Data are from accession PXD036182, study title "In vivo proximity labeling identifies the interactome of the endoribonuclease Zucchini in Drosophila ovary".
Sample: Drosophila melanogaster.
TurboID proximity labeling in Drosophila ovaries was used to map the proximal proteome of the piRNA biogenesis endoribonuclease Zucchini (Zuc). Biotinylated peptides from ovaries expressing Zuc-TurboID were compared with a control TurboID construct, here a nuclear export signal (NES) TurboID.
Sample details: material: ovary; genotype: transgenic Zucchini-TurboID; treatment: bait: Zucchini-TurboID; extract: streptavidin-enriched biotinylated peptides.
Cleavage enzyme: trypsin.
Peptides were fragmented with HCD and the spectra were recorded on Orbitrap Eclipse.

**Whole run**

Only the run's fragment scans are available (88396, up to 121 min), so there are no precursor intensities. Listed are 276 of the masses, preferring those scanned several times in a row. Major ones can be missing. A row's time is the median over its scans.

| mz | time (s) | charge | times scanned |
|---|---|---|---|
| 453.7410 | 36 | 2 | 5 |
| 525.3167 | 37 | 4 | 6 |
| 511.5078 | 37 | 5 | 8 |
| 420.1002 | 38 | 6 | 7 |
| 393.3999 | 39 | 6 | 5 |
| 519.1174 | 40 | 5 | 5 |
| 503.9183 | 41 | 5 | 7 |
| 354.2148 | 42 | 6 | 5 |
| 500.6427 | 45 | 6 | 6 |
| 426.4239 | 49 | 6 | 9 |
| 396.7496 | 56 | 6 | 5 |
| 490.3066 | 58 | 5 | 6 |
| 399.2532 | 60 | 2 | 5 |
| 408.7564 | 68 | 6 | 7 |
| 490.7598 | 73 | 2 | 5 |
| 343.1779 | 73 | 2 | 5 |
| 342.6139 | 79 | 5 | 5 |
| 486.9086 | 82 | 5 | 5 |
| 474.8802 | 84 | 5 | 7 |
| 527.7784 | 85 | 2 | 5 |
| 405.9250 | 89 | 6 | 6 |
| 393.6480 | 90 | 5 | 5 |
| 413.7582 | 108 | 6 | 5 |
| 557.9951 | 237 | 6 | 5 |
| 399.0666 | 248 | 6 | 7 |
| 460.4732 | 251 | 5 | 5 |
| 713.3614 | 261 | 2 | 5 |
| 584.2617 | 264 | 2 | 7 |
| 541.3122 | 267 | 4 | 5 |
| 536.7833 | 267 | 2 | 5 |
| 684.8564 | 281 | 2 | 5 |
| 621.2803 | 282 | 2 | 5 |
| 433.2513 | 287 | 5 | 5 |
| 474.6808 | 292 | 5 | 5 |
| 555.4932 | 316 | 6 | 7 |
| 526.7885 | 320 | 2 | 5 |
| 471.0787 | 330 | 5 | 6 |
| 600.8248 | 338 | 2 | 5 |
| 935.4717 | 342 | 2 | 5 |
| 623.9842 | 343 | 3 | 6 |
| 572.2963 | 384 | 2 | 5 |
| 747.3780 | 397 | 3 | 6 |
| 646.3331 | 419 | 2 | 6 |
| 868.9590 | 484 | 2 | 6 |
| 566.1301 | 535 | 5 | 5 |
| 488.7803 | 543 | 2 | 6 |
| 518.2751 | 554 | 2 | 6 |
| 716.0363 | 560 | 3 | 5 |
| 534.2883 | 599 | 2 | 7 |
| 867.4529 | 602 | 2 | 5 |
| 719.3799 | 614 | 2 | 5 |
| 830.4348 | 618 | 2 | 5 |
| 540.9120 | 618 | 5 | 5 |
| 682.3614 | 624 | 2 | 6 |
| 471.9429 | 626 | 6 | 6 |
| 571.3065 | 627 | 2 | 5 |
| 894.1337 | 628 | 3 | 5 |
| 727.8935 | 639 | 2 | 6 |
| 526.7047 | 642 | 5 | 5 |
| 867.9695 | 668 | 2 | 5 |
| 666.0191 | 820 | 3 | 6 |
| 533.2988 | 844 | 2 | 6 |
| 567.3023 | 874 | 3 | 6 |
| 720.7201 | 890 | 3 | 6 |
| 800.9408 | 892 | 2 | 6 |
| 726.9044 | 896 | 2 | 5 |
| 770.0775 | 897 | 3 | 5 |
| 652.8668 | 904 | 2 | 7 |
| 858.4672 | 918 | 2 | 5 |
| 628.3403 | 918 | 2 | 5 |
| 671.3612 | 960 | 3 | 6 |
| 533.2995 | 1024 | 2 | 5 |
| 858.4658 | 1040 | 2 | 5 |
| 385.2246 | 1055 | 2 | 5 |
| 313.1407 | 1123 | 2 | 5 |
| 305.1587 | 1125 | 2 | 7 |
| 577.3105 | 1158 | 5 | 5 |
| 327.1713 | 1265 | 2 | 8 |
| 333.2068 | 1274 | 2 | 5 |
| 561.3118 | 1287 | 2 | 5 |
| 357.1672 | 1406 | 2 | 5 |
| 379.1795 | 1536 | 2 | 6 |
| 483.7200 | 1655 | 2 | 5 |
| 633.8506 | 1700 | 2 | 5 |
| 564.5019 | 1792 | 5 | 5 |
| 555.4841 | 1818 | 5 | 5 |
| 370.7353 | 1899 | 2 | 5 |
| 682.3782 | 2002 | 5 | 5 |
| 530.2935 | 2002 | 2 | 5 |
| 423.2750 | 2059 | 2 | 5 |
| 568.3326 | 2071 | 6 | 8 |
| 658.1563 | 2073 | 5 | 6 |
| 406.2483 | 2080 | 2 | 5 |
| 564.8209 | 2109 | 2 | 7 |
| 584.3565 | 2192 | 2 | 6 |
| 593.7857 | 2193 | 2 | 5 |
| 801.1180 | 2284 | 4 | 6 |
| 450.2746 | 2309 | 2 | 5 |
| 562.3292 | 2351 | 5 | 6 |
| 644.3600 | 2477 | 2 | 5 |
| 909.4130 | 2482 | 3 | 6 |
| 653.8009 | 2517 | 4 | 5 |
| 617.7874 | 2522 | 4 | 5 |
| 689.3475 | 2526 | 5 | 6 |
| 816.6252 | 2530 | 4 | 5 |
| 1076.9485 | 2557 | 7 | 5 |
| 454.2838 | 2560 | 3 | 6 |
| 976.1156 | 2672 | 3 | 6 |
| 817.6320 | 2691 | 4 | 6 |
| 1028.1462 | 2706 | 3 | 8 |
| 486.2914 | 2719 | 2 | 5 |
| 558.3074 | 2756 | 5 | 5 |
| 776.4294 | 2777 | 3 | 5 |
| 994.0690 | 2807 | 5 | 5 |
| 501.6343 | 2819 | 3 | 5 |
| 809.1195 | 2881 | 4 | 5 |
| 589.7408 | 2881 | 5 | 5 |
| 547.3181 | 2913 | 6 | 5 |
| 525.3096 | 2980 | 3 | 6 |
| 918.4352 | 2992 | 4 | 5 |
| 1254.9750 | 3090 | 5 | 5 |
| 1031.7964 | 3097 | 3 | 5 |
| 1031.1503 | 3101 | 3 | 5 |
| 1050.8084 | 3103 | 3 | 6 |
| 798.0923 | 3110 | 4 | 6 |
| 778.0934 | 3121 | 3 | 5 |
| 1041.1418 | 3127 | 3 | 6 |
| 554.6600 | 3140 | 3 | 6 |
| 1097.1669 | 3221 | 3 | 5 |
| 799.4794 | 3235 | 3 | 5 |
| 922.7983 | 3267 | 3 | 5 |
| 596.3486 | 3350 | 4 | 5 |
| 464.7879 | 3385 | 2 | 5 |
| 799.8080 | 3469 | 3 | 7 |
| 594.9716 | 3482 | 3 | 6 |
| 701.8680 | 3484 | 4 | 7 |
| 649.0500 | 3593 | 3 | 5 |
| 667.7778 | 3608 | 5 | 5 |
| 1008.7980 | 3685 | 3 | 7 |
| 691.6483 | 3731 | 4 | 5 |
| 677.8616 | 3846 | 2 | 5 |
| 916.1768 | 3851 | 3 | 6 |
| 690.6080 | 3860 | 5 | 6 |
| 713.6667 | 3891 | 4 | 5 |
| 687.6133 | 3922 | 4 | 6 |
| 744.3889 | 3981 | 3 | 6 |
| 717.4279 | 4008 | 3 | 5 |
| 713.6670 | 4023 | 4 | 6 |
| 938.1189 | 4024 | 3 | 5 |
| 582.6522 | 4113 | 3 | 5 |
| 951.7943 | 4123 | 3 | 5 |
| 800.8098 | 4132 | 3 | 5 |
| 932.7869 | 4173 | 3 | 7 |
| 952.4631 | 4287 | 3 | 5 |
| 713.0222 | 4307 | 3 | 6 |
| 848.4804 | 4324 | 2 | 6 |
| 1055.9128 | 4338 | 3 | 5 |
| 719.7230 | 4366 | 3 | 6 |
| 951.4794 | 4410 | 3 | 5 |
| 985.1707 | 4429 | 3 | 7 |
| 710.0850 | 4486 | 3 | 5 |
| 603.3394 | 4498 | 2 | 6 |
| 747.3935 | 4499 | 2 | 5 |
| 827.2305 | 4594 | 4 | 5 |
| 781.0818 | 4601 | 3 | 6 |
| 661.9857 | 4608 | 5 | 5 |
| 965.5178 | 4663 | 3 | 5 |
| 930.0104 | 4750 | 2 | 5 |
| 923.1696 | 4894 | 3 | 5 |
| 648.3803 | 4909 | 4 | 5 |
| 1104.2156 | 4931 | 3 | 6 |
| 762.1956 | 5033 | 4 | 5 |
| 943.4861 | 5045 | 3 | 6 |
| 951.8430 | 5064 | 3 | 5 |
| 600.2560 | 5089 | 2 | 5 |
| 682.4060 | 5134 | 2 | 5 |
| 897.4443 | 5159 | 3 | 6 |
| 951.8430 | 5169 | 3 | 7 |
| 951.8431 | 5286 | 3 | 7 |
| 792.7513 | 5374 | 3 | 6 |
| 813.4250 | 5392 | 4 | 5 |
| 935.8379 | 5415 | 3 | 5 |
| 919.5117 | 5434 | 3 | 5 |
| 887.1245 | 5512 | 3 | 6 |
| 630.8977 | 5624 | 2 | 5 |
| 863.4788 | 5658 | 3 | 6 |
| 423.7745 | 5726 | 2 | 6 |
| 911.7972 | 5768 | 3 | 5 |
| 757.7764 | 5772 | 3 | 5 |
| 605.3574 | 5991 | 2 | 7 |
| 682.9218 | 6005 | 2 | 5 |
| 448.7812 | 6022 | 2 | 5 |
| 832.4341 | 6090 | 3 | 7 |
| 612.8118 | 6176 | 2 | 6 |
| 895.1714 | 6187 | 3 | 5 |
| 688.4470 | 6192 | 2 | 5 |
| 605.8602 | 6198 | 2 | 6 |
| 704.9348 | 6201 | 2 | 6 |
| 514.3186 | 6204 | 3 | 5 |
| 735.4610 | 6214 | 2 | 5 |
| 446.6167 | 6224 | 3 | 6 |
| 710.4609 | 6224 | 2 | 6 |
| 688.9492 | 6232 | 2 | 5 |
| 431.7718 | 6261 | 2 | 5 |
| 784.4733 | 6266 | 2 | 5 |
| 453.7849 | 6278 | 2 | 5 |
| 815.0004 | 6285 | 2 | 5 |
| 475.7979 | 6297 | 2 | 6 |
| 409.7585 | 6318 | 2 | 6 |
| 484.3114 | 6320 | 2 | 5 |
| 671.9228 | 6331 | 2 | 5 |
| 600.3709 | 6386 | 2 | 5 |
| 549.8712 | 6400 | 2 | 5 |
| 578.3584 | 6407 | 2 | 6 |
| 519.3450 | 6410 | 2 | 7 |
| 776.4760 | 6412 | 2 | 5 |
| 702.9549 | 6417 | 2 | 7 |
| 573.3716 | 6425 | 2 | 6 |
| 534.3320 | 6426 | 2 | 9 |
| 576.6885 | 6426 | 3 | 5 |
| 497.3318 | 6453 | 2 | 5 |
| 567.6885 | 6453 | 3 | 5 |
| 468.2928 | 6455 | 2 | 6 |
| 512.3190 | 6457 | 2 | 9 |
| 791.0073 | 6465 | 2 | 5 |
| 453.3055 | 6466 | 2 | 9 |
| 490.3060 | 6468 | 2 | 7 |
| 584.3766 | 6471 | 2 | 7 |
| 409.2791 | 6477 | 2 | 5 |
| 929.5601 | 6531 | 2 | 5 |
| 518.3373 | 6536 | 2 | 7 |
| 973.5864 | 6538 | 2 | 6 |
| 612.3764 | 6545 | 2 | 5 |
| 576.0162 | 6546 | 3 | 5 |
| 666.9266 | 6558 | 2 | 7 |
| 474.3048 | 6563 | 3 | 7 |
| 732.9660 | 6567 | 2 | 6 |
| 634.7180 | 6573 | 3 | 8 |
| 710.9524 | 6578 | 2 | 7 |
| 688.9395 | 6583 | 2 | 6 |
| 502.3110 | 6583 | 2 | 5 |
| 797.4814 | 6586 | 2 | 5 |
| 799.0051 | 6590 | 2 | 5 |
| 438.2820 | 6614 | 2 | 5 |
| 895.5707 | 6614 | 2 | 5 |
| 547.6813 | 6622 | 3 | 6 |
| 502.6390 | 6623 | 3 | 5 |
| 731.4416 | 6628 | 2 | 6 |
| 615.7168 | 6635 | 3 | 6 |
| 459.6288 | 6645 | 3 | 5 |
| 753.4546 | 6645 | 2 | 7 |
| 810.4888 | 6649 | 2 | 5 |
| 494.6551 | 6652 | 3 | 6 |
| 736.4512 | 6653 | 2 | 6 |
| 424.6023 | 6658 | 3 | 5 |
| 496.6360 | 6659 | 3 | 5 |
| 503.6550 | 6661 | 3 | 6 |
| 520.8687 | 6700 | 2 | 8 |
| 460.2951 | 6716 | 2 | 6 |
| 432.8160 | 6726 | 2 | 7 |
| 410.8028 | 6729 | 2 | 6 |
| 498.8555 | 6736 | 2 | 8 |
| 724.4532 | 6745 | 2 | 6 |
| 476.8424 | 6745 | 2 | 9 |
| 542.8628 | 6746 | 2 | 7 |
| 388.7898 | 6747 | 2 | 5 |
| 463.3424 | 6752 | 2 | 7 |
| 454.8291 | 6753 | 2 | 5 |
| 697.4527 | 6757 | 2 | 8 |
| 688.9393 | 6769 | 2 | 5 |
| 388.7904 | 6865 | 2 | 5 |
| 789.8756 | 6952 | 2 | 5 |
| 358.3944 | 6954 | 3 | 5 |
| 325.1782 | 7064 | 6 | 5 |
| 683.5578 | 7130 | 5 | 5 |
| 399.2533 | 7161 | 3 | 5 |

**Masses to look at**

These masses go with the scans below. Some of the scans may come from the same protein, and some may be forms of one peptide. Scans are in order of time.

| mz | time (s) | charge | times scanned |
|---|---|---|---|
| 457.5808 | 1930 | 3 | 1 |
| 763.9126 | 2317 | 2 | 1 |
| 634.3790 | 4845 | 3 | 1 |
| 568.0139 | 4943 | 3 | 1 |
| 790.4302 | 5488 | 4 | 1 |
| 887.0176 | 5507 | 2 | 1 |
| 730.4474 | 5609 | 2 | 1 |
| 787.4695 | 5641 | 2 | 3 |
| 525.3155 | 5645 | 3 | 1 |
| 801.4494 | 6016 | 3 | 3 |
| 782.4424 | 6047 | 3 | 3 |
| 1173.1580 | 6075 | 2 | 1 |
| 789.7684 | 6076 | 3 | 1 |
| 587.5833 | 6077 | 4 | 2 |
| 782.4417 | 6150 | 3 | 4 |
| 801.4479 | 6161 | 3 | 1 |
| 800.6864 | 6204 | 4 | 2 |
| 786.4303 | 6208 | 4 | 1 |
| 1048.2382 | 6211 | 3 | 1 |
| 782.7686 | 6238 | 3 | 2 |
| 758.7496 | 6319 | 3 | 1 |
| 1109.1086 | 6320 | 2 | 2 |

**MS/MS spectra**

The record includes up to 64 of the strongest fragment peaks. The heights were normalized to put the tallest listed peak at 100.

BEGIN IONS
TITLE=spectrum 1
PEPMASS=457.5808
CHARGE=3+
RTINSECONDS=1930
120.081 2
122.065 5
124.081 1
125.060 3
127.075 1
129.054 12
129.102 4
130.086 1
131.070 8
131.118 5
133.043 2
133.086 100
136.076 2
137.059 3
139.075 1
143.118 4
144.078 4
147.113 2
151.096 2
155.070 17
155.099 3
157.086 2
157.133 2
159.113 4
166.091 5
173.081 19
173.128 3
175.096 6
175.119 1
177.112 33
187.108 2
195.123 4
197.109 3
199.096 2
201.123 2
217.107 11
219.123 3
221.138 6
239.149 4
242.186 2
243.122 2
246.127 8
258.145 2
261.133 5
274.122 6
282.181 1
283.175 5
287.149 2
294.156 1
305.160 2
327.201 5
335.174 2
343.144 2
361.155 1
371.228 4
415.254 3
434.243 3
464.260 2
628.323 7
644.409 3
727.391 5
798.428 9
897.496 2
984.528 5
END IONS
Candidate: LC(cam)LSVAVGHVGMK [90%]
Source protein: Large ribosomal subunit protein uL1 (RpL10Ab, Q9VTP4)
Interpreted peaks: y1-H2O = 129.102; y1-NH3 = 130.086; imm C(cam) = 133.043; y1 = 147.113; a2 = 246.127; b2 = 274.122; y3 = 335.174; y4 = 434.243; y6 = 628.323; y7 = 727.391; y8 = 798.428; y9 = 897.496; y10 = 984.528

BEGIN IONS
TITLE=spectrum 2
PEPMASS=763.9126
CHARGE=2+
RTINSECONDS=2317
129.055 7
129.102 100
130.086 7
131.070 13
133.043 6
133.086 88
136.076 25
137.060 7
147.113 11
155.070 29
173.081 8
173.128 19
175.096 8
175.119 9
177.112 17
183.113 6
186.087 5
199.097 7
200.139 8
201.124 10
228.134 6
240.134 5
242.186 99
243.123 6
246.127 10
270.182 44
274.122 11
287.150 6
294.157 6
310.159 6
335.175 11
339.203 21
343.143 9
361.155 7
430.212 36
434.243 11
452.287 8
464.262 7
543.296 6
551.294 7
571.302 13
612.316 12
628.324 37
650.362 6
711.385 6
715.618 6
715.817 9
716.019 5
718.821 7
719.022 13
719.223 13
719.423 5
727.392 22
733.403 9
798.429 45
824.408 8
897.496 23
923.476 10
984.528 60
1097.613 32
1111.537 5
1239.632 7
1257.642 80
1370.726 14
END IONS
Against scan 1, this peptide measures about 156.09 Da heavier. Shared peaks include scan 1's y1, y3, y4, y6, y7, y8, y9 and y10. Shifted by that mass: scan 1's b2 to 430.212 (b3 here).
Candidate: (cam)-VLC(cam)LSVAVGHVGMK [80%]
Source protein: Large ribosomal subunit protein uL1 (RpL10Ab, Q9VTP4), if the peptide is right
Interpreted peaks: a1 = 129.102; y1-NH3 = 130.086; imm C(cam) = 133.043; y1 = 147.113; int. LS-CO = 173.128; int. LS-H2O = 183.113; int. LS = 201.124; int. AVG = 228.134; a2 = 242.186; int. LC(cam)-CO = 246.127; b2 = 270.182; int. LC(cam) = 274.122; int. VGH = 294.157; y3 = 335.175; int. C(cam)LS-H2O = 343.143; int. C(cam)LS = 361.155; b3 = 430.212; y4 = 434.243; b4 = 543.296; y5 = 571.302; b5-H2O = 612.316; y6 = 628.324; b6-H2O = 711.385; y7 = 727.392; y8 = 798.429; y9 = 897.496; y10 = 984.528; y11 = 1097.613; y12-H2O = 1239.632; y12 = 1257.642; y13 = 1370.726

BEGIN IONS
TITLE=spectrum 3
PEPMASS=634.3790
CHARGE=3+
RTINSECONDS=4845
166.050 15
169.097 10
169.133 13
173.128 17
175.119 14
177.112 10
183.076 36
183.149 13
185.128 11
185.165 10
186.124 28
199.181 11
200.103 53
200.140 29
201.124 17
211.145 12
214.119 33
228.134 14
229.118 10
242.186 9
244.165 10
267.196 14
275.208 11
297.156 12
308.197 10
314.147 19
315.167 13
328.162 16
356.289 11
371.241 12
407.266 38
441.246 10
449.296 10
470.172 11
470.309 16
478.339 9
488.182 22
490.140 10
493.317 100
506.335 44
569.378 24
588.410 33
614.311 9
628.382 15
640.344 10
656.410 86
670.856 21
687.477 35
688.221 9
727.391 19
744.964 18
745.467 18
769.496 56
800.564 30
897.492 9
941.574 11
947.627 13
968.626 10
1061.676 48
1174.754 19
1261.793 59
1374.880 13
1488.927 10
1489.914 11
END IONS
Candidate: AQNVNLSINFLVSLLKK [99%]
Source protein: Large ribosomal subunit protein uL1 (RpL10Ab, Q9VTP4)
Interpreted peaks: b2-NH3 = 183.076; b2 = 200.103; y2 = 275.208; int. NLS-H2O = 297.156; b3 = 314.147; int. NLS = 315.167; int. NVN = 328.162; int. NVNL = 441.246; y5 = 588.410; parent-H2O^3 = 628.382; b6 = 640.344; y6 = 687.477; y13^2 = 744.964; y13^2 isotope = 745.467; y7 = 800.564; y8 = 947.627; y9 = 1061.676; y10 = 1174.754; y11 = 1261.793; y12 = 1374.880; y13 = 1488.927

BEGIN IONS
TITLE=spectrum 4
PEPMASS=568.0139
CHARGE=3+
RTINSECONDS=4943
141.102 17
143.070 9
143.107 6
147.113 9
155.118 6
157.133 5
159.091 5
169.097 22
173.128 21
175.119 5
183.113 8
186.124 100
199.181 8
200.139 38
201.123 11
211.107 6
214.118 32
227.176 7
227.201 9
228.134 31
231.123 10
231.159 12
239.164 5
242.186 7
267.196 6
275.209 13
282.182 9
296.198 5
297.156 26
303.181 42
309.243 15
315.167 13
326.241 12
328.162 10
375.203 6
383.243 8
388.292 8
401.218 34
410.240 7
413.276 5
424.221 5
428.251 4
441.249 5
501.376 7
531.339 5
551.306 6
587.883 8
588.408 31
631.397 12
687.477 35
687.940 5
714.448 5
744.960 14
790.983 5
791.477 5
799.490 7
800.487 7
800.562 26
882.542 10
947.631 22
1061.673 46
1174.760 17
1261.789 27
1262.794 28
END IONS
Against scan 3, the neutral mass is about 199.10 Da lighter. Recurring here: scan 3's y5, y6, y7, y8, y9, y10, y11 and y13^2. Moved by the same mass: scan 3's b6 to 441.249 (b4 here).
Candidate: NVNLSINFLVSLLKK [99%]
Source protein: Large ribosomal subunit protein uL1 (RpL10Ab, Q9VTP4)
Interpreted peaks: y1 = 147.113; int. LS-CO = 173.128; int. LS-H2O = 183.113; a2 = 186.124; int. LL-CO = 199.181; int. NL-CO = 200.139; int. LS = 201.123; b2 = 214.118; int. LL = 227.176; int. NL = 228.134; int. LK = 242.186; y2 = 275.209; int. NLS-H2O = 297.156; int. NLS = 315.167; b3 = 328.162; int. INF = 375.203; y3 = 388.292; int. LVSL = 413.276; b4-NH3 = 424.221; int. NLSI = 428.251; b4 = 441.249; y4 = 501.376; y9^2 = 531.339; y10^2 = 587.883; y5 = 588.408; y11^2 = 631.397; y6 = 687.477; y12^2 = 687.940; y13^2 = 744.960; y7 = 800.562; y8 = 947.631; y9 = 1061.673; y10 = 1174.760; y11 = 1261.789; y11 isotope = 1262.794

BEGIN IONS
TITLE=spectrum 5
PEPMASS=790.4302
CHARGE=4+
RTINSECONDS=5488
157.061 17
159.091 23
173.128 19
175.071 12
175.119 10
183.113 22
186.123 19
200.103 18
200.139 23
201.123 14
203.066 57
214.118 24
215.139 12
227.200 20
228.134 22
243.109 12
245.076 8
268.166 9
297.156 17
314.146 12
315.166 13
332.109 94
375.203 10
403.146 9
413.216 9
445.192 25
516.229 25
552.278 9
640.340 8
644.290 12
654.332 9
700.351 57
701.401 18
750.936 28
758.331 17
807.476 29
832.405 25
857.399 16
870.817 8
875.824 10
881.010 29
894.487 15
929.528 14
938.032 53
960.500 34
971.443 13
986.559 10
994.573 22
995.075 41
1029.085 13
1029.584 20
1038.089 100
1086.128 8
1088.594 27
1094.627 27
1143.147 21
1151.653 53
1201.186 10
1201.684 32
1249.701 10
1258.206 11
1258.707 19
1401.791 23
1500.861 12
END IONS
Candidate: SDELAQNVNLSINFLVSLLKKNW(ox)QNVR [70%]
Source protein: Large ribosomal subunit protein uL1 (RpL10Ab, Q9VTP4), if the peptide is right
Interpreted peaks: imm W = 159.091; int. LS-CO = 173.128; a2 = 175.071; y1 = 175.119; int. LS-H2O = 183.113; int. NV-CO = 186.123; int. AQ = 200.103; int. NL-CO = 200.139; int. LS = 201.123; b2 = 203.066; int. NV = 214.118; int. NL = 228.134; int. QN = 243.109; int. DE = 245.076; int. NLS-H2O = 297.156; int. AQN = 314.146; int. NLS = 315.166; b3 = 332.109; int. INF = 375.203; int. AQNV = 413.216; b4 = 445.192; b5 = 516.229; b6 = 644.290; y11^2 = 701.401; y12^2 = 750.936; b7 = 758.331; y13^2 = 807.476; y6 = 832.405; b8 = 857.399; y14^2 = 881.010; y15^2 = 938.032; y7 = 960.500; b9 = 971.443; y16^2 = 994.573; y16^2 isotope = 995.075; y17-H2O^2 = 1029.085; y17-NH3^2 = 1029.584; y17^2 = 1038.089; y18-NH3^2 = 1086.128; y8 = 1088.594; y18^2 = 1094.627; y19-NH3^2 = 1143.147; y19^2 = 1151.653; y20^2 = 1201.186; y9 = 1201.684; y21-NH3^2 = 1249.701; y21^2 = 1258.206; y21^2 isotope = 1258.707; y11 = 1401.791; y12 = 1500.861

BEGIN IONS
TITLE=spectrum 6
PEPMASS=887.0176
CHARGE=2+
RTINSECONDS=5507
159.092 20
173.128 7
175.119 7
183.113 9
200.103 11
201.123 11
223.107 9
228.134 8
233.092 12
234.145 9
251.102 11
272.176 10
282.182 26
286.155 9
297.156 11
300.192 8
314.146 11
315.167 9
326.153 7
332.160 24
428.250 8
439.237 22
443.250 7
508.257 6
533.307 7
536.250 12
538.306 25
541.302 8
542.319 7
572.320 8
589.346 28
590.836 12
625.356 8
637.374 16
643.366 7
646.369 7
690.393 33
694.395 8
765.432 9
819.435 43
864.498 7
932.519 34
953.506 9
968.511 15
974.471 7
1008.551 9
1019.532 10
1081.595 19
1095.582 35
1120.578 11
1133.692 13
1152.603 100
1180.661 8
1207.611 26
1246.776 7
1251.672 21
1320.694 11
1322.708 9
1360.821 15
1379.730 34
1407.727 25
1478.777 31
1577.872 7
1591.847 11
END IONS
Compared with scan 3, this peptide measures about 128.09 Da lighter. Shared peaks include that scan's b2 and b3. Shifted by that mass: scan 3's y11 to 1133.692 (y10 here), y12 to 1246.776 (y11 here), y13 to 1360.821 (y12 here).
Candidate: AQNVNLSINFLVSLLK [70%]
Source protein: Large ribosomal subunit protein uL1 (RpL10Ab, Q9VTP4), if the peptide is right
Interpreted peaks: b2 = 200.103; b3 = 314.146; y10 = 1133.692; y11 = 1246.776; y12 = 1360.821

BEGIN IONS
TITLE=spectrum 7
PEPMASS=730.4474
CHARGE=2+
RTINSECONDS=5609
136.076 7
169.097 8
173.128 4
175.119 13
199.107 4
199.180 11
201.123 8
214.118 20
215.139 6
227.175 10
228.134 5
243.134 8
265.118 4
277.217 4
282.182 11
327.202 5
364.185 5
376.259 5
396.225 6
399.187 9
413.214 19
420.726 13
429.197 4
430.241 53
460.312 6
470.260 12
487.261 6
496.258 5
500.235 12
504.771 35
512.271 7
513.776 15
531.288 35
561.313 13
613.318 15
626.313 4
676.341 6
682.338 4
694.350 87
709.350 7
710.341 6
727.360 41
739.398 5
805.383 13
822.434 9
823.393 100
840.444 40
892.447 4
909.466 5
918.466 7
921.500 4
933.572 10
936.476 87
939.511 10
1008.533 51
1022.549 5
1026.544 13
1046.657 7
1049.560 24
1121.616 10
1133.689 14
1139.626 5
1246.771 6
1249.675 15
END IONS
Candidate: VNLSINFLVSLLK [75%]
Source protein: Large ribosomal subunit protein uL1 (RpL10Ab, Q9VTP4), if the peptide is right
Interpreted peaks: b2 = 214.118; b3 = 327.202; b4-H2O = 396.225; y4 = 460.312; y8 = 933.572; y9 = 1046.657; y10 = 1133.689; y11 = 1246.771

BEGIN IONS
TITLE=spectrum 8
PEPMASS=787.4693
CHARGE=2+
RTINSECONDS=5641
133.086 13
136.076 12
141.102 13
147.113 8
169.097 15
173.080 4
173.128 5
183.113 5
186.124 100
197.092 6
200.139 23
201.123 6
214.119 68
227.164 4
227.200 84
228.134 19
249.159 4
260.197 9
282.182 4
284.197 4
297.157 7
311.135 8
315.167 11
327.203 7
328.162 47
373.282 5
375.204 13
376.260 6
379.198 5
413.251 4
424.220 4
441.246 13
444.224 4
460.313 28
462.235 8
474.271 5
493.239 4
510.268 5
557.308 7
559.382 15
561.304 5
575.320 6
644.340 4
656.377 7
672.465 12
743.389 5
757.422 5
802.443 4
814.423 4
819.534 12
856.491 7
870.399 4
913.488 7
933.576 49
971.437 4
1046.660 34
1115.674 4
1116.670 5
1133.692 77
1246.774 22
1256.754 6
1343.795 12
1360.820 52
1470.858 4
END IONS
Against scan 4, the neutral mass is about 128.10 Da lighter. Recurring here: that scan's b2, b3, b4 and y1. Moved by the same mass: scan 4's y3 to 260.197 (y2 here), y4 to 373.282 (y3 here), y5 to 460.313 (y4 here), y6 to 559.382 (y5 here), y7 to 672.465 (y6 here).
Candidate: NVNLSINFLVSLLK [99%]
Source protein: Large ribosomal subunit protein uL1 (RpL10Ab, Q9VTP4)
Interpreted peaks: y1 = 147.113; int. LS-CO = 173.128; int. LS-H2O = 183.113; a2 = 186.124; b2-NH3 = 197.092; int. NL-CO = 200.139; int. LS = 201.123; b2 = 214.119; int. NL = 228.134; y2 = 260.197; int. NLS-H2O = 297.157; b3-NH3 = 311.135; int. NLS = 315.167; int. VNL = 327.203; b3 = 328.162; y3 = 373.282; int. INF = 375.204; a4 = 413.251; b4-NH3 = 424.220; b4 = 441.246; y4 = 460.313; int. SINF = 462.235; int. NFLV = 474.271; b5-H2O = 510.268; y5 = 559.382; y6 = 672.465; y7 = 819.534; y8 = 933.576; y9 = 1046.660; y10-H2O = 1115.674; y10-NH3 = 1116.670; y10 = 1133.692; y11 = 1246.774; y12-NH3 = 1343.795; y12 = 1360.820

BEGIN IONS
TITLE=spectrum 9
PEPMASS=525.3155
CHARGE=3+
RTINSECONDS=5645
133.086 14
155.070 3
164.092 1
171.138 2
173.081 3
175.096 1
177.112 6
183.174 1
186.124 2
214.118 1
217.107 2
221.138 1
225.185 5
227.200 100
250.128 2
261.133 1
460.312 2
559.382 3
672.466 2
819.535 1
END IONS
The same neutral mass as scan 8, at another charge and at about the same time. Shared peaks include scan 8's b2, y4, y5, y6 and y7.
Candidate: NVNLSINFLVSLLK [90%]
Source protein: Large ribosomal subunit protein uL1 (RpL10Ab, Q9VTP4)
Interpreted peaks: a2 = 186.124; b2 = 214.118; y4 = 460.312; y5 = 559.382; y6 = 672.466; y7 = 819.535

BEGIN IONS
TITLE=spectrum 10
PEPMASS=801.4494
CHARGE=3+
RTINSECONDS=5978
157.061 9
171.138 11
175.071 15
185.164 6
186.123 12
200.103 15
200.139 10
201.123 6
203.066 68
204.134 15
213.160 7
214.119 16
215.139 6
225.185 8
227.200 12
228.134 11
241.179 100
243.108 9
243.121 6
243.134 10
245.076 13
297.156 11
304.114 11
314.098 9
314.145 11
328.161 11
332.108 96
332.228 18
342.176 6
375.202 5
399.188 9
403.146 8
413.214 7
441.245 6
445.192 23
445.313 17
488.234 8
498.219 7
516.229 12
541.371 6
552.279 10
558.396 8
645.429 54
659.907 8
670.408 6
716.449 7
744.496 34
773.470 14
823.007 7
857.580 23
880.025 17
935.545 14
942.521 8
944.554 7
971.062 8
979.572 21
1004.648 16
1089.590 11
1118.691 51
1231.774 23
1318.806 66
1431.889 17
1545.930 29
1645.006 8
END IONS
Candidate: SDELAQNVNLSINFLVSLLKK(cam) [70%]
Source protein: Large ribosomal subunit protein uL1 (RpL10Ab, Q9VTP4), if the peptide is right
Interpreted peaks: a2 = 175.071; int. LV-CO = 185.164; y1-H2O = 186.123; int. AQ = 200.103; int. NL-CO = 200.139; int. LS = 201.123; b2 = 203.066; y1 = 204.134; int. LV = 213.160; int. NV = 214.119; int. EL-CO = 215.139; int. NL = 228.134; int. QN = 243.108; int. EL = 243.134; int. DE = 245.076; a3 = 304.114; b3-H2O = 314.098; int. AQN = 314.145; int. NVN = 328.161; b3 = 332.108; y2 = 332.228; int. QNV = 342.176; int. INF = 375.202; int. AQNV = 413.214; int. NVNL = 441.245; b4 = 445.192; y3 = 445.313; a5 = 488.234; b5-H2O = 498.219; b5 = 516.229; y4-NH3 = 541.371; y4 = 558.396; y5 = 645.429; y11^2 = 659.907; y12^2 = 716.449; y6 = 744.496; y13^2 = 773.470; y14^2 = 823.007; y7 = 857.580; y15^2 = 880.025; y16-NH3^2 = 935.545; y17-NH3^2 = 971.062; y17^2 = 979.572; y8 = 1004.648; y9 = 1118.691; y10 = 1231.774; y11 = 1318.806; y12 = 1431.889; y13 = 1545.930; y14 = 1645.006

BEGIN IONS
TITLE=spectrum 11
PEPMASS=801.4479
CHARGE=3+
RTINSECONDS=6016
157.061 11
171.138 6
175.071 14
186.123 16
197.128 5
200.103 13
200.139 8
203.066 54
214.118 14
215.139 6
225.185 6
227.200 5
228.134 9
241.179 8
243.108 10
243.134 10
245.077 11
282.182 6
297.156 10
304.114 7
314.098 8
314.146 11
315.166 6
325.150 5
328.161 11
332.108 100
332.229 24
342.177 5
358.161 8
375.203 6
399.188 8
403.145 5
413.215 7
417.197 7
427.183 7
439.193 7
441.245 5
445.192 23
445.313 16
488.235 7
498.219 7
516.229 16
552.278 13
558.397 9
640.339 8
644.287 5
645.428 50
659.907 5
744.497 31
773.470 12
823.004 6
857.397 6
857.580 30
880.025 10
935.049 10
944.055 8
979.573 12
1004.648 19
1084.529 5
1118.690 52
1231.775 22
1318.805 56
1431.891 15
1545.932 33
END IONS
Candidate: SDELAQNVNLSINFLVSLLK(cam)K [50%]; else SDELAQNVNLSINFLVSLLKK(cam) [25%]
Same sequence; the site is what is uncertain.
Source protein: Large ribosomal subunit protein uL1 (RpL10Ab, Q9VTP4), if the peptide is right
Interpreted peaks (top candidate): a2 = 175.071; int. NV-CO = 186.123; int. AQ = 200.103; int. NL-CO = 200.139; b2 = 203.066; int. NV = 214.118; int. EL-CO = 215.139; int. NL = 228.134; int. QN = 243.108; int. EL = 243.134; int. DE = 245.077; int. NLS-H2O = 297.156; a3 = 304.114; b3-H2O = 314.098; int. AQN = 314.146; int. NLS = 315.166; int. NVN = 328.161; b3 = 332.108; y2 = 332.229; int. QNV = 342.177; int. DEL = 358.161; int. INF = 375.203; int. AQNV = 413.215; a4 = 417.197; b4-H2O = 427.183; int. NVNL = 441.245; b4 = 445.192; y3 = 445.313; a5 = 488.235; b5-H2O = 498.219; b5 = 516.229; y4 = 558.397; b6 = 644.287; y5 = 645.428; y11^2 = 659.907; y6 = 744.497; y13^2 = 773.470; y14^2 = 823.004; b8 = 857.397; y7 = 857.580; y15^2 = 880.025; y16-H2O^2 = 935.049; y16^2 = 944.055; y17^2 = 979.573; y8 = 1004.648; b10 = 1084.529; y9 = 1118.690; y10 = 1231.775; y11 = 1318.805; y12 = 1431.891; y13 = 1545.932

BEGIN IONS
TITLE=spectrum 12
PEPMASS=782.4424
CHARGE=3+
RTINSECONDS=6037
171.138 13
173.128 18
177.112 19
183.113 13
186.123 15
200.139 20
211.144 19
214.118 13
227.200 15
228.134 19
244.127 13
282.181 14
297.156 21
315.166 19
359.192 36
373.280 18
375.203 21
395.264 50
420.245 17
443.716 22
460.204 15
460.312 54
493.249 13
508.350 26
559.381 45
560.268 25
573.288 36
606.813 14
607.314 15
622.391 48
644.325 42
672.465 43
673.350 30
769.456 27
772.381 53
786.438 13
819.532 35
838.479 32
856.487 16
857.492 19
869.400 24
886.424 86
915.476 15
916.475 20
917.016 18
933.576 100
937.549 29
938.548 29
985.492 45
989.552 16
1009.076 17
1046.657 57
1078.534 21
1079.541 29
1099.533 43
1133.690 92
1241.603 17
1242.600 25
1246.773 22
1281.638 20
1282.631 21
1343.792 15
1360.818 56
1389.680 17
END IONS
Against scan 9, the neutral mass is about 771.38 Da heavier. The peaks in common include scan 9's y4, y5, y6 and y7. Moved by the same mass: that scan's b2 to 985.492 (b9 here).
Candidate: KSDELAQNVNLSINFLVSLLK [99%]
Source protein: Large ribosomal subunit protein uL1 (RpL10Ab, Q9VTP4)
Interpreted peaks: int. NV-CO = 186.123; int. NL-CO = 200.139; int. NV = 214.118; int. NL = 228.134; int. NLS-H2O = 297.156; int. NLS = 315.166; y3 = 373.280; int. INF = 375.203; b8^2 = 443.716; b4 = 460.204; y4 = 460.312; b9^2 = 493.249; y5 = 559.381; b5 = 573.288; b11^2 = 606.813; b11^2 isotope = 607.314; b6 = 644.325; y6 = 672.465; b7 = 772.381; y7 = 819.532; b8-NH3 = 869.400; b8 = 886.424; y8 = 933.576; b9 = 985.492; y9 = 1046.657; b10 = 1099.533; y10 = 1133.690; y11 = 1246.773; b12-H2O = 1281.638; b12-NH3 = 1282.631; y12-NH3 = 1343.792; y12 = 1360.818

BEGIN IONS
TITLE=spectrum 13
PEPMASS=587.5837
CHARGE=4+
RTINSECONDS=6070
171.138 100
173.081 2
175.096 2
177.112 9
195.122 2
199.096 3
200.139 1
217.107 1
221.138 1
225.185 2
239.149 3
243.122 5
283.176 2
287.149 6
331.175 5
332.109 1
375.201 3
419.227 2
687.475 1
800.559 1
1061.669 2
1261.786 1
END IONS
Candidate: SDELAQNVNLSINFLVSLLKK selected as M+2 [90%]
Source protein: Large ribosomal subunit protein uL1 (RpL10Ab, Q9VTP4)
Interpreted peaks: b3 = 332.109; y6 = 687.475; y7 = 800.559; y9 = 1061.669; y11 = 1261.786

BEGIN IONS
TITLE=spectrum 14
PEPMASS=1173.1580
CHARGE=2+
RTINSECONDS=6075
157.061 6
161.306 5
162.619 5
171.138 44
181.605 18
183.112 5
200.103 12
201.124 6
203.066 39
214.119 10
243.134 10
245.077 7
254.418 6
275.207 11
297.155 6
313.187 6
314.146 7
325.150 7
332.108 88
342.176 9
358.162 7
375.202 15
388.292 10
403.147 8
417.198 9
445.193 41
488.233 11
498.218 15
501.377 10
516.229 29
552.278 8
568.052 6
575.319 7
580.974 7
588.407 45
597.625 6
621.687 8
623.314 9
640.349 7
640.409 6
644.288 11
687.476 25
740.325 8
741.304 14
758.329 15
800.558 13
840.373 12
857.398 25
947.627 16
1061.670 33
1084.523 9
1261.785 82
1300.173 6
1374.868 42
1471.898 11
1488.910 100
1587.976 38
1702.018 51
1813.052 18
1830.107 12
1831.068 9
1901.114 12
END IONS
Against scan 3, this peptide measures about 444.19 Da heavier. The peaks in common include that scan's y5, y6, y7, y8, y9, y11, y12 and y13. Moved by the same mass: scan 3's b2 to 644.288 (b6 here), b3 to 758.329 (b7 here), b6 to 1084.523 (b10 here).
Candidate: SDELAQNVNLSINFLVSLLKK [99%]
Source protein: Large ribosomal subunit protein uL1 (RpL10Ab, Q9VTP4)
Interpreted peaks: int. LS-H2O = 183.112; int. AQ = 200.103; int. LS = 201.124; b2 = 203.066; int. NV = 214.119; int. EL = 243.134; int. DE = 245.077; y2 = 275.207; int. LAQ = 313.187; int. AQN = 314.146; b3 = 332.108; int. QNV = 342.176; int. DEL = 358.162; int. INF = 375.202; y3 = 388.292; a4 = 417.198; b4 = 445.193; a5 = 488.233; b5-H2O = 498.218; y4 = 501.377; b5 = 516.229; y5 = 588.407; b6 = 644.288; y6 = 687.476; b7-H2O = 740.325; b7-NH3 = 741.304; b7 = 758.329; y7 = 800.558; b8-NH3 = 840.373; b8 = 857.398; y8 = 947.627; y9 = 1061.670; b10 = 1084.523; y11 = 1261.785; y12 = 1374.868; y13-NH3 = 1471.898; y13 = 1488.910; y14 = 1587.976; y15 = 1702.018; y16-NH3 = 1813.052; y17 = 1901.114

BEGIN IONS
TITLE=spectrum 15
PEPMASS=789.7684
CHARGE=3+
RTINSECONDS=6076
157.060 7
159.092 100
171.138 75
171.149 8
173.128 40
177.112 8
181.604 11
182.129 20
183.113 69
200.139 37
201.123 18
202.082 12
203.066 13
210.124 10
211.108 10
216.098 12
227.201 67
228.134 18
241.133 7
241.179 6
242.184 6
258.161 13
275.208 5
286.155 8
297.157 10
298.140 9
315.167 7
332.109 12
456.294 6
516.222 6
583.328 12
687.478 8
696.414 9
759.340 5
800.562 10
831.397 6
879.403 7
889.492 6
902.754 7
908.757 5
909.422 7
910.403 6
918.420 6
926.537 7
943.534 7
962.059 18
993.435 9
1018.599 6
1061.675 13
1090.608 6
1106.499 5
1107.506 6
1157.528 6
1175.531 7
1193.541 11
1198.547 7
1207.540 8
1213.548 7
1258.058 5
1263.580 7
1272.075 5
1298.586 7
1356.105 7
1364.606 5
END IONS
Candidate: no peptide assigned

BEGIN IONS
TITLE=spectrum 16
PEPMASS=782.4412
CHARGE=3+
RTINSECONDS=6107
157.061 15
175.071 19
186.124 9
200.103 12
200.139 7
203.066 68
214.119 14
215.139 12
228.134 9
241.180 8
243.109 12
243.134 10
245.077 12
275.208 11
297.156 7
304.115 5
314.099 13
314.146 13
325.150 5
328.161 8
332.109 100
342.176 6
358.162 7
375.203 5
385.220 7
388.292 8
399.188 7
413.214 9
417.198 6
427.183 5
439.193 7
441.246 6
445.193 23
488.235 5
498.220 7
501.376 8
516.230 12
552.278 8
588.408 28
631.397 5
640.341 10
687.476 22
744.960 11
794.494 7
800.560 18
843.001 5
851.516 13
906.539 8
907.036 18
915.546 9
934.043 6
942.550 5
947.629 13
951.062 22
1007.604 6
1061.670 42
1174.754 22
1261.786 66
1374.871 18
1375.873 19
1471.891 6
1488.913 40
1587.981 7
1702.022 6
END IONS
Same neutral mass as scan 14, in a different charge state. Shared peaks include that scan's y7, y8, y9, y11, y12, y13, y14 and y15.
Candidate: SDELAQNVNLSINFLVSLLKK [99%]
Source protein: Large ribosomal subunit protein uL1 (RpL10Ab, Q9VTP4)
Interpreted peaks: a2 = 175.071; int. NV-CO = 186.124; int. AQ = 200.103; int. NL-CO = 200.139; b2 = 203.066; int. NV = 214.119; int. EL-CO = 215.139; int. NL = 228.134; int. QN = 243.109; int. EL = 243.134; int. DE = 245.077; y2 = 275.208; a3 = 304.115; b3-H2O = 314.099; int. AQN = 314.146; int. NVN = 328.161; b3 = 332.109; int. QNV = 342.176; int. DEL = 358.162; int. INF = 375.203; y3 = 388.292; int. AQNV = 413.214; a4 = 417.198; b4-H2O = 427.183; int. NVNL = 441.246; b4 = 445.193; a5 = 488.235; b5-H2O = 498.220; y4 = 501.376; b5 = 516.230; y5 = 588.408; y11^2 = 631.397; y6 = 687.476; y13^2 = 744.960; y14^2 = 794.494; y7 = 800.560; y15-NH3^2 = 843.001; y15^2 = 851.516; y16-H2O^2 = 906.539; y16-NH3^2 = 907.036; y16^2 = 915.546; y17-NH3^2 = 942.550; y8 = 947.629; y17^2 = 951.062; y18^2 = 1007.604; y9 = 1061.670; y10 = 1174.754; y11 = 1261.786; y12 = 1374.871; y12 isotope = 1375.873; y13-NH3 = 1471.891; y13 = 1488.913; y14 = 1587.981; y15 = 1702.022

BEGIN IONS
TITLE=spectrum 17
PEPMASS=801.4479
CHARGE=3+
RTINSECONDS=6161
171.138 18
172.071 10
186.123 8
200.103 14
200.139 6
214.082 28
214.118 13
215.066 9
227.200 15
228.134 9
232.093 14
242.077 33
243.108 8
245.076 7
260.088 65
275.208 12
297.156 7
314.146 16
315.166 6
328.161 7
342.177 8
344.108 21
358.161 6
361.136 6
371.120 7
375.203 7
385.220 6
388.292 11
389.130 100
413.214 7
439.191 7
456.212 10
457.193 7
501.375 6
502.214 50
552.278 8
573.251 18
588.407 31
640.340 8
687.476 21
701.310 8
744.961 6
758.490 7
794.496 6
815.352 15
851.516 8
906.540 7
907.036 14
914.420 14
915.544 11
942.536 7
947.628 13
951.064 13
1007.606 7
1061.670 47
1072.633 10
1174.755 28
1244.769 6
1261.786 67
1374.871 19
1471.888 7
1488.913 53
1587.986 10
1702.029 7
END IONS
Compared with scan 16, the neutral mass is about 57.02 Da heavier. The peaks in common include that scan's y13^2, y14, y14^2, y15, y15^2, y16^2, y17^2 and y18^2. Moved by the same mass: scan 16's b2 to 260.088, b3 to 389.130, b4 to 502.214, b5 to 573.251.
Candidate: (cam)-SDELAQNVNLSINFLVSLLKK [75%]
Source protein: Large ribosomal subunit protein uL1 (RpL10Ab, Q9VTP4), if the peptide is right
Interpreted peaks: int. NV-CO = 186.123; int. AQ = 200.103; int. NL-CO = 200.139; int. NV = 214.118; int. NL = 228.134; a2 = 232.093; b2-H2O = 242.077; int. QN = 243.108; int. DE = 245.076; b2 = 260.088; y2 = 275.208; int. NLS-H2O = 297.156; int. AQN = 314.146; int. NLS = 315.166; int. NVN = 328.161; int. QNV = 342.177; int. DEL = 358.161; a3 = 361.136; b3-H2O = 371.120; int. INF = 375.203; y3 = 388.292; b3 = 389.130; int. AQNV = 413.214; y4 = 501.375; b4 = 502.214; b5 = 573.251; y5 = 588.407; y6 = 687.476; b6 = 701.310; y13^2 = 744.961; y14^2 = 794.496; b7 = 815.352; y15^2 = 851.516; y16-H2O^2 = 906.540; y16-NH3^2 = 907.036; b8 = 914.420; y16^2 = 915.544; y8 = 947.628; y17^2 = 951.064; y18^2 = 1007.606; y9 = 1061.670; y10 = 1174.755; y11-NH3 = 1244.769; y11 = 1261.786; y12 = 1374.871; y13-NH3 = 1471.888; y13 = 1488.913; y14 = 1587.986; y15 = 1702.029

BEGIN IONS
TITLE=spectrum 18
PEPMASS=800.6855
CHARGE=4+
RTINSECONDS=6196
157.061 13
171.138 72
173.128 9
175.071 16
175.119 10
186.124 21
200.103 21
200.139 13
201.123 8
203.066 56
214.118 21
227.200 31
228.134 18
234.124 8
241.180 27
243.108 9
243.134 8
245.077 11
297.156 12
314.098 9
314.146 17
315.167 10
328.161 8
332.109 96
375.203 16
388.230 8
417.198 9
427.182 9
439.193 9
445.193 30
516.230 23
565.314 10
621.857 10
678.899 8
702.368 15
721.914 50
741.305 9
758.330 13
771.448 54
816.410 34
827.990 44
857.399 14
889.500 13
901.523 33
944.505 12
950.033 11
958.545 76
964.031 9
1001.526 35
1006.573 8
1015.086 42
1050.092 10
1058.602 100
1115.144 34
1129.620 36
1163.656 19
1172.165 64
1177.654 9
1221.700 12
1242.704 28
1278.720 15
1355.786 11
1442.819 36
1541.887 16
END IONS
Compared with scan 16, this peptide measures about 854.41 Da heavier. Shared peaks include that scan's b2, b3, b4 and b5. Shifted by that mass: scan 16's y2 to 1129.620 (y8 here), y3 to 1242.704 (y9 here), y4 to 1355.786 (y10 here), y5 to 1442.819 (y11 here), y6 to 1541.887 (y12 here).
Candidate: SDELAQNVNLSINFLVSLLKK(cam)NWQNVR [50%]; else SDELAQNVNLSINFLVSLLK(cam)KNWQNVR [25%]
Same sequence; the site is what is uncertain.
Source protein: Large ribosomal subunit protein uL1 (RpL10Ab, Q9VTP4), if the peptide is right
Interpreted peaks (top candidate): int. LS-CO = 173.128; a2 = 175.071; y1 = 175.119; int. NV-CO = 186.124; int. AQ = 200.103; int. NL-CO = 200.139; int. LS = 201.123; b2 = 203.066; int. NV = 214.118; int. NL = 228.134; int. QN = 243.108; int. EL = 243.134; int. DE = 245.077; int. NLS-H2O = 297.156; b3-H2O = 314.098; int. AQN = 314.146; int. NLS = 315.167; int. NVN = 328.161; b3 = 332.109; int. INF = 375.203; y3 = 388.230; a4 = 417.198; b4-H2O = 427.182; b4 = 445.193; b5 = 516.230; y8^2 = 565.314; y9^2 = 621.857; y5 = 702.368; y11^2 = 721.914; b7-NH3 = 741.305; b7 = 758.330; y12^2 = 771.448; y6 = 816.410; y13^2 = 827.990; b8 = 857.399; y14^2 = 901.523; y15-NH3^2 = 950.033; y15^2 = 958.545; y7 = 1001.526; y16-NH3^2 = 1006.573; y16^2 = 1015.086; y17-NH3^2 = 1050.092; y17^2 = 1058.602; y18^2 = 1115.144; y8 = 1129.620; y19-NH3^2 = 1163.656; y19^2 = 1172.165; y20^2 = 1221.700; y9 = 1242.704; y21^2 = 1278.720; y10 = 1355.786; y11 = 1442.819; y12 = 1541.887

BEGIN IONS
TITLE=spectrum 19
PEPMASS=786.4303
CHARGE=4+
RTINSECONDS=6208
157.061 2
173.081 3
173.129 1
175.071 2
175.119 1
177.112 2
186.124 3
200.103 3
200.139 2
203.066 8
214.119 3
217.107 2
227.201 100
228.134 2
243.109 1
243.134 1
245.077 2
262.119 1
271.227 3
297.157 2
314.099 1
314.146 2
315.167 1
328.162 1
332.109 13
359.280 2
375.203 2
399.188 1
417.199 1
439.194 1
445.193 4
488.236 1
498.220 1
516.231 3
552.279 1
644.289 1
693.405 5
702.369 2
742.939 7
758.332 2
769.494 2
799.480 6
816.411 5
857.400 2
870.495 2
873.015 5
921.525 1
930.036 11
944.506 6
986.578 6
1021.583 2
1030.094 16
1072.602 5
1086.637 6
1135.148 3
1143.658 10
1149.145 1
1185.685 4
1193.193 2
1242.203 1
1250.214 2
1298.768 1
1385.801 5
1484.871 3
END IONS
Compared with scan 16, this peptide measures about 797.39 Da heavier. Shared peaks include that scan's b2, b3, b4 and b5. Shifted by that mass: that scan's y2 to 1072.602 (y8 here), y3 to 1185.685 (y9 here), y4 to 1298.768 (y10 here), y5 to 1385.801 (y11 here), y6 to 1484.871 (y12 here).
Candidate: SDELAQNVNLSINFLVSLLKKNWQNVR [99%]
Source protein: Large ribosomal subunit protein uL1 (RpL10Ab, Q9VTP4)
Interpreted peaks: a2 = 175.071; y1 = 175.119; int. NV-CO = 186.124; int. AQ = 200.103; int. NL-CO = 200.139; b2 = 203.066; int. NV = 214.119; int. NL = 228.134; int. QN = 243.109; int. EL = 243.134; int. DE = 245.077; int. NF = 262.119; int. NLS-H2O = 297.157; b3-H2O = 314.099; int. AQN = 314.146; int. NLS = 315.167; int. NVN = 328.162; b3 = 332.109; int. INF = 375.203; a4 = 417.199; b4 = 445.193; a5 = 488.236; b5-H2O = 498.220; b5 = 516.231; b6 = 644.289; y11^2 = 693.405; y5 = 702.369; y12^2 = 742.939; b7 = 758.332; y13^2 = 799.480; y6 = 816.411; b8 = 857.400; y14^2 = 873.015; y15-NH3^2 = 921.525; y15^2 = 930.036; y7 = 944.506; y16^2 = 986.578; y17-NH3^2 = 1021.583; y17^2 = 1030.094; y8 = 1072.602; y18^2 = 1086.637; y19-NH3^2 = 1135.148; y19^2 = 1143.658; y9 = 1185.685; y20^2 = 1193.193; y21^2 = 1250.214; y10 = 1298.768; y11 = 1385.801; y12 = 1484.871

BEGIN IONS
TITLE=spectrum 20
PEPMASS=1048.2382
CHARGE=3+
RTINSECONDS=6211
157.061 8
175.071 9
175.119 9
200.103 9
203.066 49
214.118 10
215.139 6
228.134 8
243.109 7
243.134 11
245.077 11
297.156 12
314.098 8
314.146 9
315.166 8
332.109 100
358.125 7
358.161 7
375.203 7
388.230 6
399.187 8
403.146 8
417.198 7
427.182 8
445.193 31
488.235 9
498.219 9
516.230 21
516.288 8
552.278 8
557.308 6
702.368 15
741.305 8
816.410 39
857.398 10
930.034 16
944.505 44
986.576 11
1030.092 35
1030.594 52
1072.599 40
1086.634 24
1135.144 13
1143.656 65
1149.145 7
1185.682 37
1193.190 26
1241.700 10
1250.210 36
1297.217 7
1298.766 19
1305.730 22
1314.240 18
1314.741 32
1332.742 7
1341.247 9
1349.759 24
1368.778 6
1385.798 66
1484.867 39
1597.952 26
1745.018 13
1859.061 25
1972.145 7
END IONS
The same neutral mass as scan 19, in a different charge state and at about the same time. The peaks in common include that scan's y12, y15^2, y16^2, y17^2, y18^2, y19^2, y20^2 and y21^2.
Candidate: SDELAQNVNLSINFLVSLLKKNWQNVR [99%]
Source protein: Large ribosomal subunit protein uL1 (RpL10Ab, Q9VTP4)
Interpreted peaks: a2 = 175.071; y1 = 175.119; int. AQ = 200.103; b2 = 203.066; int. NV = 214.118; int. EL-CO = 215.139; int. NL = 228.134; int. QN = 243.109; int. EL = 243.134; int. DE = 245.077; int. NLS-H2O = 297.156; b3-H2O = 314.098; int. AQN = 314.146; int. NLS = 315.166; b3 = 332.109; int. DEL = 358.161; int. INF = 375.203; y3 = 388.230; a4 = 417.198; b4-H2O = 427.182; b4 = 445.193; a5 = 488.235; b5-H2O = 498.219; b5 = 516.230; y4 = 516.288; y5 = 702.368; b7-NH3 = 741.305; y6 = 816.410; b8 = 857.398; y15^2 = 930.034; y7 = 944.505; y16^2 = 986.576; y17^2 = 1030.092; y17^2 isotope = 1030.594; y8 = 1072.599; y18^2 = 1086.634; y19-NH3^2 = 1135.144; y19^2 = 1143.656; y9 = 1185.682; y20^2 = 1193.190; y21-NH3^2 = 1241.700; y21^2 = 1250.210; y10 = 1298.766; y22-NH3^2 = 1305.730; y22^2 = 1314.240; y22^2 isotope = 1314.741; y23-NH3^2 = 1341.247; y23^2 = 1349.759; y11-NH3 = 1368.778; y11 = 1385.798; y12 = 1484.867; y13 = 1597.952; y14 = 1745.018; y15 = 1859.061; y16 = 1972.145

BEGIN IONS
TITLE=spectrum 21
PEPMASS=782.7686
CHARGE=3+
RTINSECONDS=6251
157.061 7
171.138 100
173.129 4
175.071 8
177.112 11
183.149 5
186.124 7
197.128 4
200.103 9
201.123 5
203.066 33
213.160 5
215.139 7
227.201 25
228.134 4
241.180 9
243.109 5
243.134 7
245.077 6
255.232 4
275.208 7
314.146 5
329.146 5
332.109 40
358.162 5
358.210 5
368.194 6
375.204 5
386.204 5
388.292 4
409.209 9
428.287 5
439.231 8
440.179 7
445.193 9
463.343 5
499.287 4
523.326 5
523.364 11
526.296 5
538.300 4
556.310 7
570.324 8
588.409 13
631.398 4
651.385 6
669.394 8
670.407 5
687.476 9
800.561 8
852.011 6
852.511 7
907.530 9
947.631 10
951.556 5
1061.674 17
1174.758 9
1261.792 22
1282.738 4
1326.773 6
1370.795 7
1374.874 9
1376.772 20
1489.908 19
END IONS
Compared with scan 16, this peptide measures about 0.98 Da heavier. Shared peaks include that scan's y6, y7, y8, y9, y10, y11, y11^2 and y12. Moved by the same mass, divided by the ion's charge: that scan's y13 to 1489.908, y15^2 to 852.011, y17^2 to 951.556.
Candidate: SDELAQNVN(deam)LSINFLVSLLKK [90%]; else SDELAQN(deam)VNLSINFLVSLLKK [5%]
Same sequence; the site is what is uncertain.
Source protein: Large ribosomal subunit protein uL1 (RpL10Ab, Q9VTP4)
Interpreted peaks (top candidate): a2 = 175.071; b2 = 203.066; y2 = 275.208; int. AQN = 314.146; int. NVN(deam) = 329.146; b3 = 332.109; int. DEL = 358.162; int. INF = 375.204; y3 = 388.292; b4 = 445.193; y5 = 588.409; y11^2 = 631.398; y6 = 687.476; y7 = 800.561; y15^2 = 852.011; y15^2 isotope = 852.511; y16-NH3^2 = 907.530; y8 = 947.631; y17^2 = 951.556; y9 = 1061.674; y10 = 1174.758; y11 = 1261.792; y12 = 1374.874; y13 = 1489.908

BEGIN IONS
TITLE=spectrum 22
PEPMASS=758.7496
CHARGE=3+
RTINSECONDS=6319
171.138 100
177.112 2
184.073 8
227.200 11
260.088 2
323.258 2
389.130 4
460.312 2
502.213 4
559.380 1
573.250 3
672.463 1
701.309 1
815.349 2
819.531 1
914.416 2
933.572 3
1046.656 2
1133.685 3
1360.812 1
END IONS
Compared with scan 12, this peptide measures about 71.08 Da lighter. Recurring here: that scan's y4, y5, y6, y7, y8, y9, y10 and y12. Shifted by that mass: scan 12's b4 to 389.130 (b3 here), b5 to 502.213 (b4 here), b6 to 573.250 (b5 here), b7 to 701.309 (b6 here), b8 to 815.349 (b7 here).
Candidate: (cam)-SDELAQNVNLSINFLVSLLK [70%]
Source protein: Large ribosomal subunit protein uL1 (RpL10Ab, Q9VTP4), if the peptide is right
Interpreted peaks: b2 = 260.088; b3 = 389.130; y4 = 460.312; b4 = 502.213; y5 = 559.380; b5 = 573.250; y6 = 672.463; b6 = 701.309; b7 = 815.349; y7 = 819.531; b8 = 914.416; y8 = 933.572; y9 = 1046.656; y10 = 1133.685; y12 = 1360.812

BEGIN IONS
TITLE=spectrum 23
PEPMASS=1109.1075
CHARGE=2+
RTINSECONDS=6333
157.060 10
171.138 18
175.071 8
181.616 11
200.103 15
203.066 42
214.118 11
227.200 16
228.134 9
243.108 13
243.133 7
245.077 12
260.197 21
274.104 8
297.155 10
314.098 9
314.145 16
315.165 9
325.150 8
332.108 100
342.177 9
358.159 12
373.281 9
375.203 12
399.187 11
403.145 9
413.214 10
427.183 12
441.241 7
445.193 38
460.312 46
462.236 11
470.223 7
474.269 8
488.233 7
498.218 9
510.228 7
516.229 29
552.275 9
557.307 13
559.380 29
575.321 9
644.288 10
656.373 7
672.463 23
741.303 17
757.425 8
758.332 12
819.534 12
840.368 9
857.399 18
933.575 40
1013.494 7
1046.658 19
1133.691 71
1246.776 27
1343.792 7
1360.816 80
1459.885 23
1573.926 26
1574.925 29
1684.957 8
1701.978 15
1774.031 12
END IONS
Against scan 14, the neutral mass is about 128.10 Da lighter. Recurring here: scan 14's b2, b3, b4, b5, b6, b7 and b8. Moved by the same mass: scan 14's y3 to 260.197 (y2 here), y4 to 373.281 (y3 here), y5 to 460.312 (y4 here), y6 to 559.380 (y5 here), y7 to 672.463 (y6 here).
Candidate: SDELAQNVNLSINFLVSLLK [99%]
Source protein: Large ribosomal subunit protein uL1 (RpL10Ab, Q9VTP4)
Interpreted peaks: a2 = 175.071; int. AQ = 200.103; b2 = 203.066; int. NV = 214.118; int. NL = 228.134; int. QN = 243.108; int. EL = 243.133; int. DE = 245.077; y2 = 260.197; int. NLS-H2O = 297.155; b3-H2O = 314.098; int. AQN = 314.145; int. NLS = 315.165; b3 = 332.108; int. QNV = 342.177; int. DEL = 358.159; y3 = 373.281; int. INF = 375.203; int. AQNV = 413.214; b4-H2O = 427.183; int. NVNL = 441.241; b4 = 445.193; y4 = 460.312; int. SINF = 462.236; int. NFLV = 474.269; a5 = 488.233; b5-H2O = 498.218; b5 = 516.229; y5 = 559.380; b6 = 644.288; y6 = 672.463; b7-NH3 = 741.303; b7 = 758.332; y7 = 819.534; b8-NH3 = 840.368; b8 = 857.399; y8 = 933.575; y9 = 1046.658; y10 = 1133.691; y11 = 1246.776; y12-NH3 = 1343.792; y12 = 1360.816; y13 = 1459.885; y14 = 1573.926; y14 isotope = 1574.925; y15-NH3 = 1684.957; y15 = 1701.978

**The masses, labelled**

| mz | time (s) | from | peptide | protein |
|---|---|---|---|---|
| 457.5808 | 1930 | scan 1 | LC(cam)LSVAVGHVGMK | RpL10Ab |
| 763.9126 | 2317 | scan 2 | (cam)-VLC(cam)LSVAVGHVGMK (uncertain) | RpL10Ab, if the peptide is right |
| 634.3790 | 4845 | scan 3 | AQNVNLSINFLVSLLKK | RpL10Ab |
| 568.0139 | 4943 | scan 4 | NVNLSINFLVSLLKK | RpL10Ab |
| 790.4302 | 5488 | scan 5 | SDELAQNVNLSINFLVSLLKKNW(ox)QNVR (uncertain) | RpL10Ab, if the peptide is right |
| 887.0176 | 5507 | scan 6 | AQNVNLSINFLVSLLK (uncertain) | RpL10Ab, if the peptide is right |
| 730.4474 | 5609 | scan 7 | VNLSINFLVSLLK (uncertain) | RpL10Ab, if the peptide is right |
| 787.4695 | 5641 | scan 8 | NVNLSINFLVSLLK | RpL10Ab |
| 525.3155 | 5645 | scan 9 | NVNLSINFLVSLLK | RpL10Ab |
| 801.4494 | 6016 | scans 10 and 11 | SDELAQNVNLSINFLVSLLKK(cam) (uncertain) | RpL10Ab, if the peptide is right |
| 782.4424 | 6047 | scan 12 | KSDELAQNVNLSINFLVSLLK | RpL10Ab |
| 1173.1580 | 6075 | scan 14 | SDELAQNVNLSINFLVSLLKK | RpL10Ab |
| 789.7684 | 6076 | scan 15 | unknown | - |
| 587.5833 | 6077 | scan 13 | SDELAQNVNLSINFLVSLLKK selected as M+2 | RpL10Ab |
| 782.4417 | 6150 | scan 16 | SDELAQNVNLSINFLVSLLKK | RpL10Ab |
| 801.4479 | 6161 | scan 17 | (cam)-SDELAQNVNLSINFLVSLLKK (uncertain) | RpL10Ab, if the peptide is right |
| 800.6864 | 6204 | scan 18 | SDELAQNVNLSINFLVSLLKK(cam)NWQNVR (uncertain) | RpL10Ab, if the peptide is right |
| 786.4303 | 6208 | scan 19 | SDELAQNVNLSINFLVSLLKKNWQNVR | RpL10Ab |
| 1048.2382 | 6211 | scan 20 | SDELAQNVNLSINFLVSLLKKNWQNVR | RpL10Ab |
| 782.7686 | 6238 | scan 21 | SDELAQNVN(deam)LSINFLVSLLKK (site uncertain) | RpL10Ab |
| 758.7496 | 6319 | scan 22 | (cam)-SDELAQNVNLSINFLVSLLK (uncertain) | RpL10Ab, if the peptide is right |
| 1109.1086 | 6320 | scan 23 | SDELAQNVNLSINFLVSLLK | RpL10Ab |

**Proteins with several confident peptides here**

- Scans 1, 3, 4, 8, 9, 12, 13, 14, 16, 19, 20, 21 and 23: 8 peptides of Large ribosomal subunit protein uL1 (RpL10Ab, Q9VTP4). These scans cover residues 163-202 of its 217 residues. Scans 2, 5, 6, 7, 10, 11, 17, 18 and 22 may belong here too.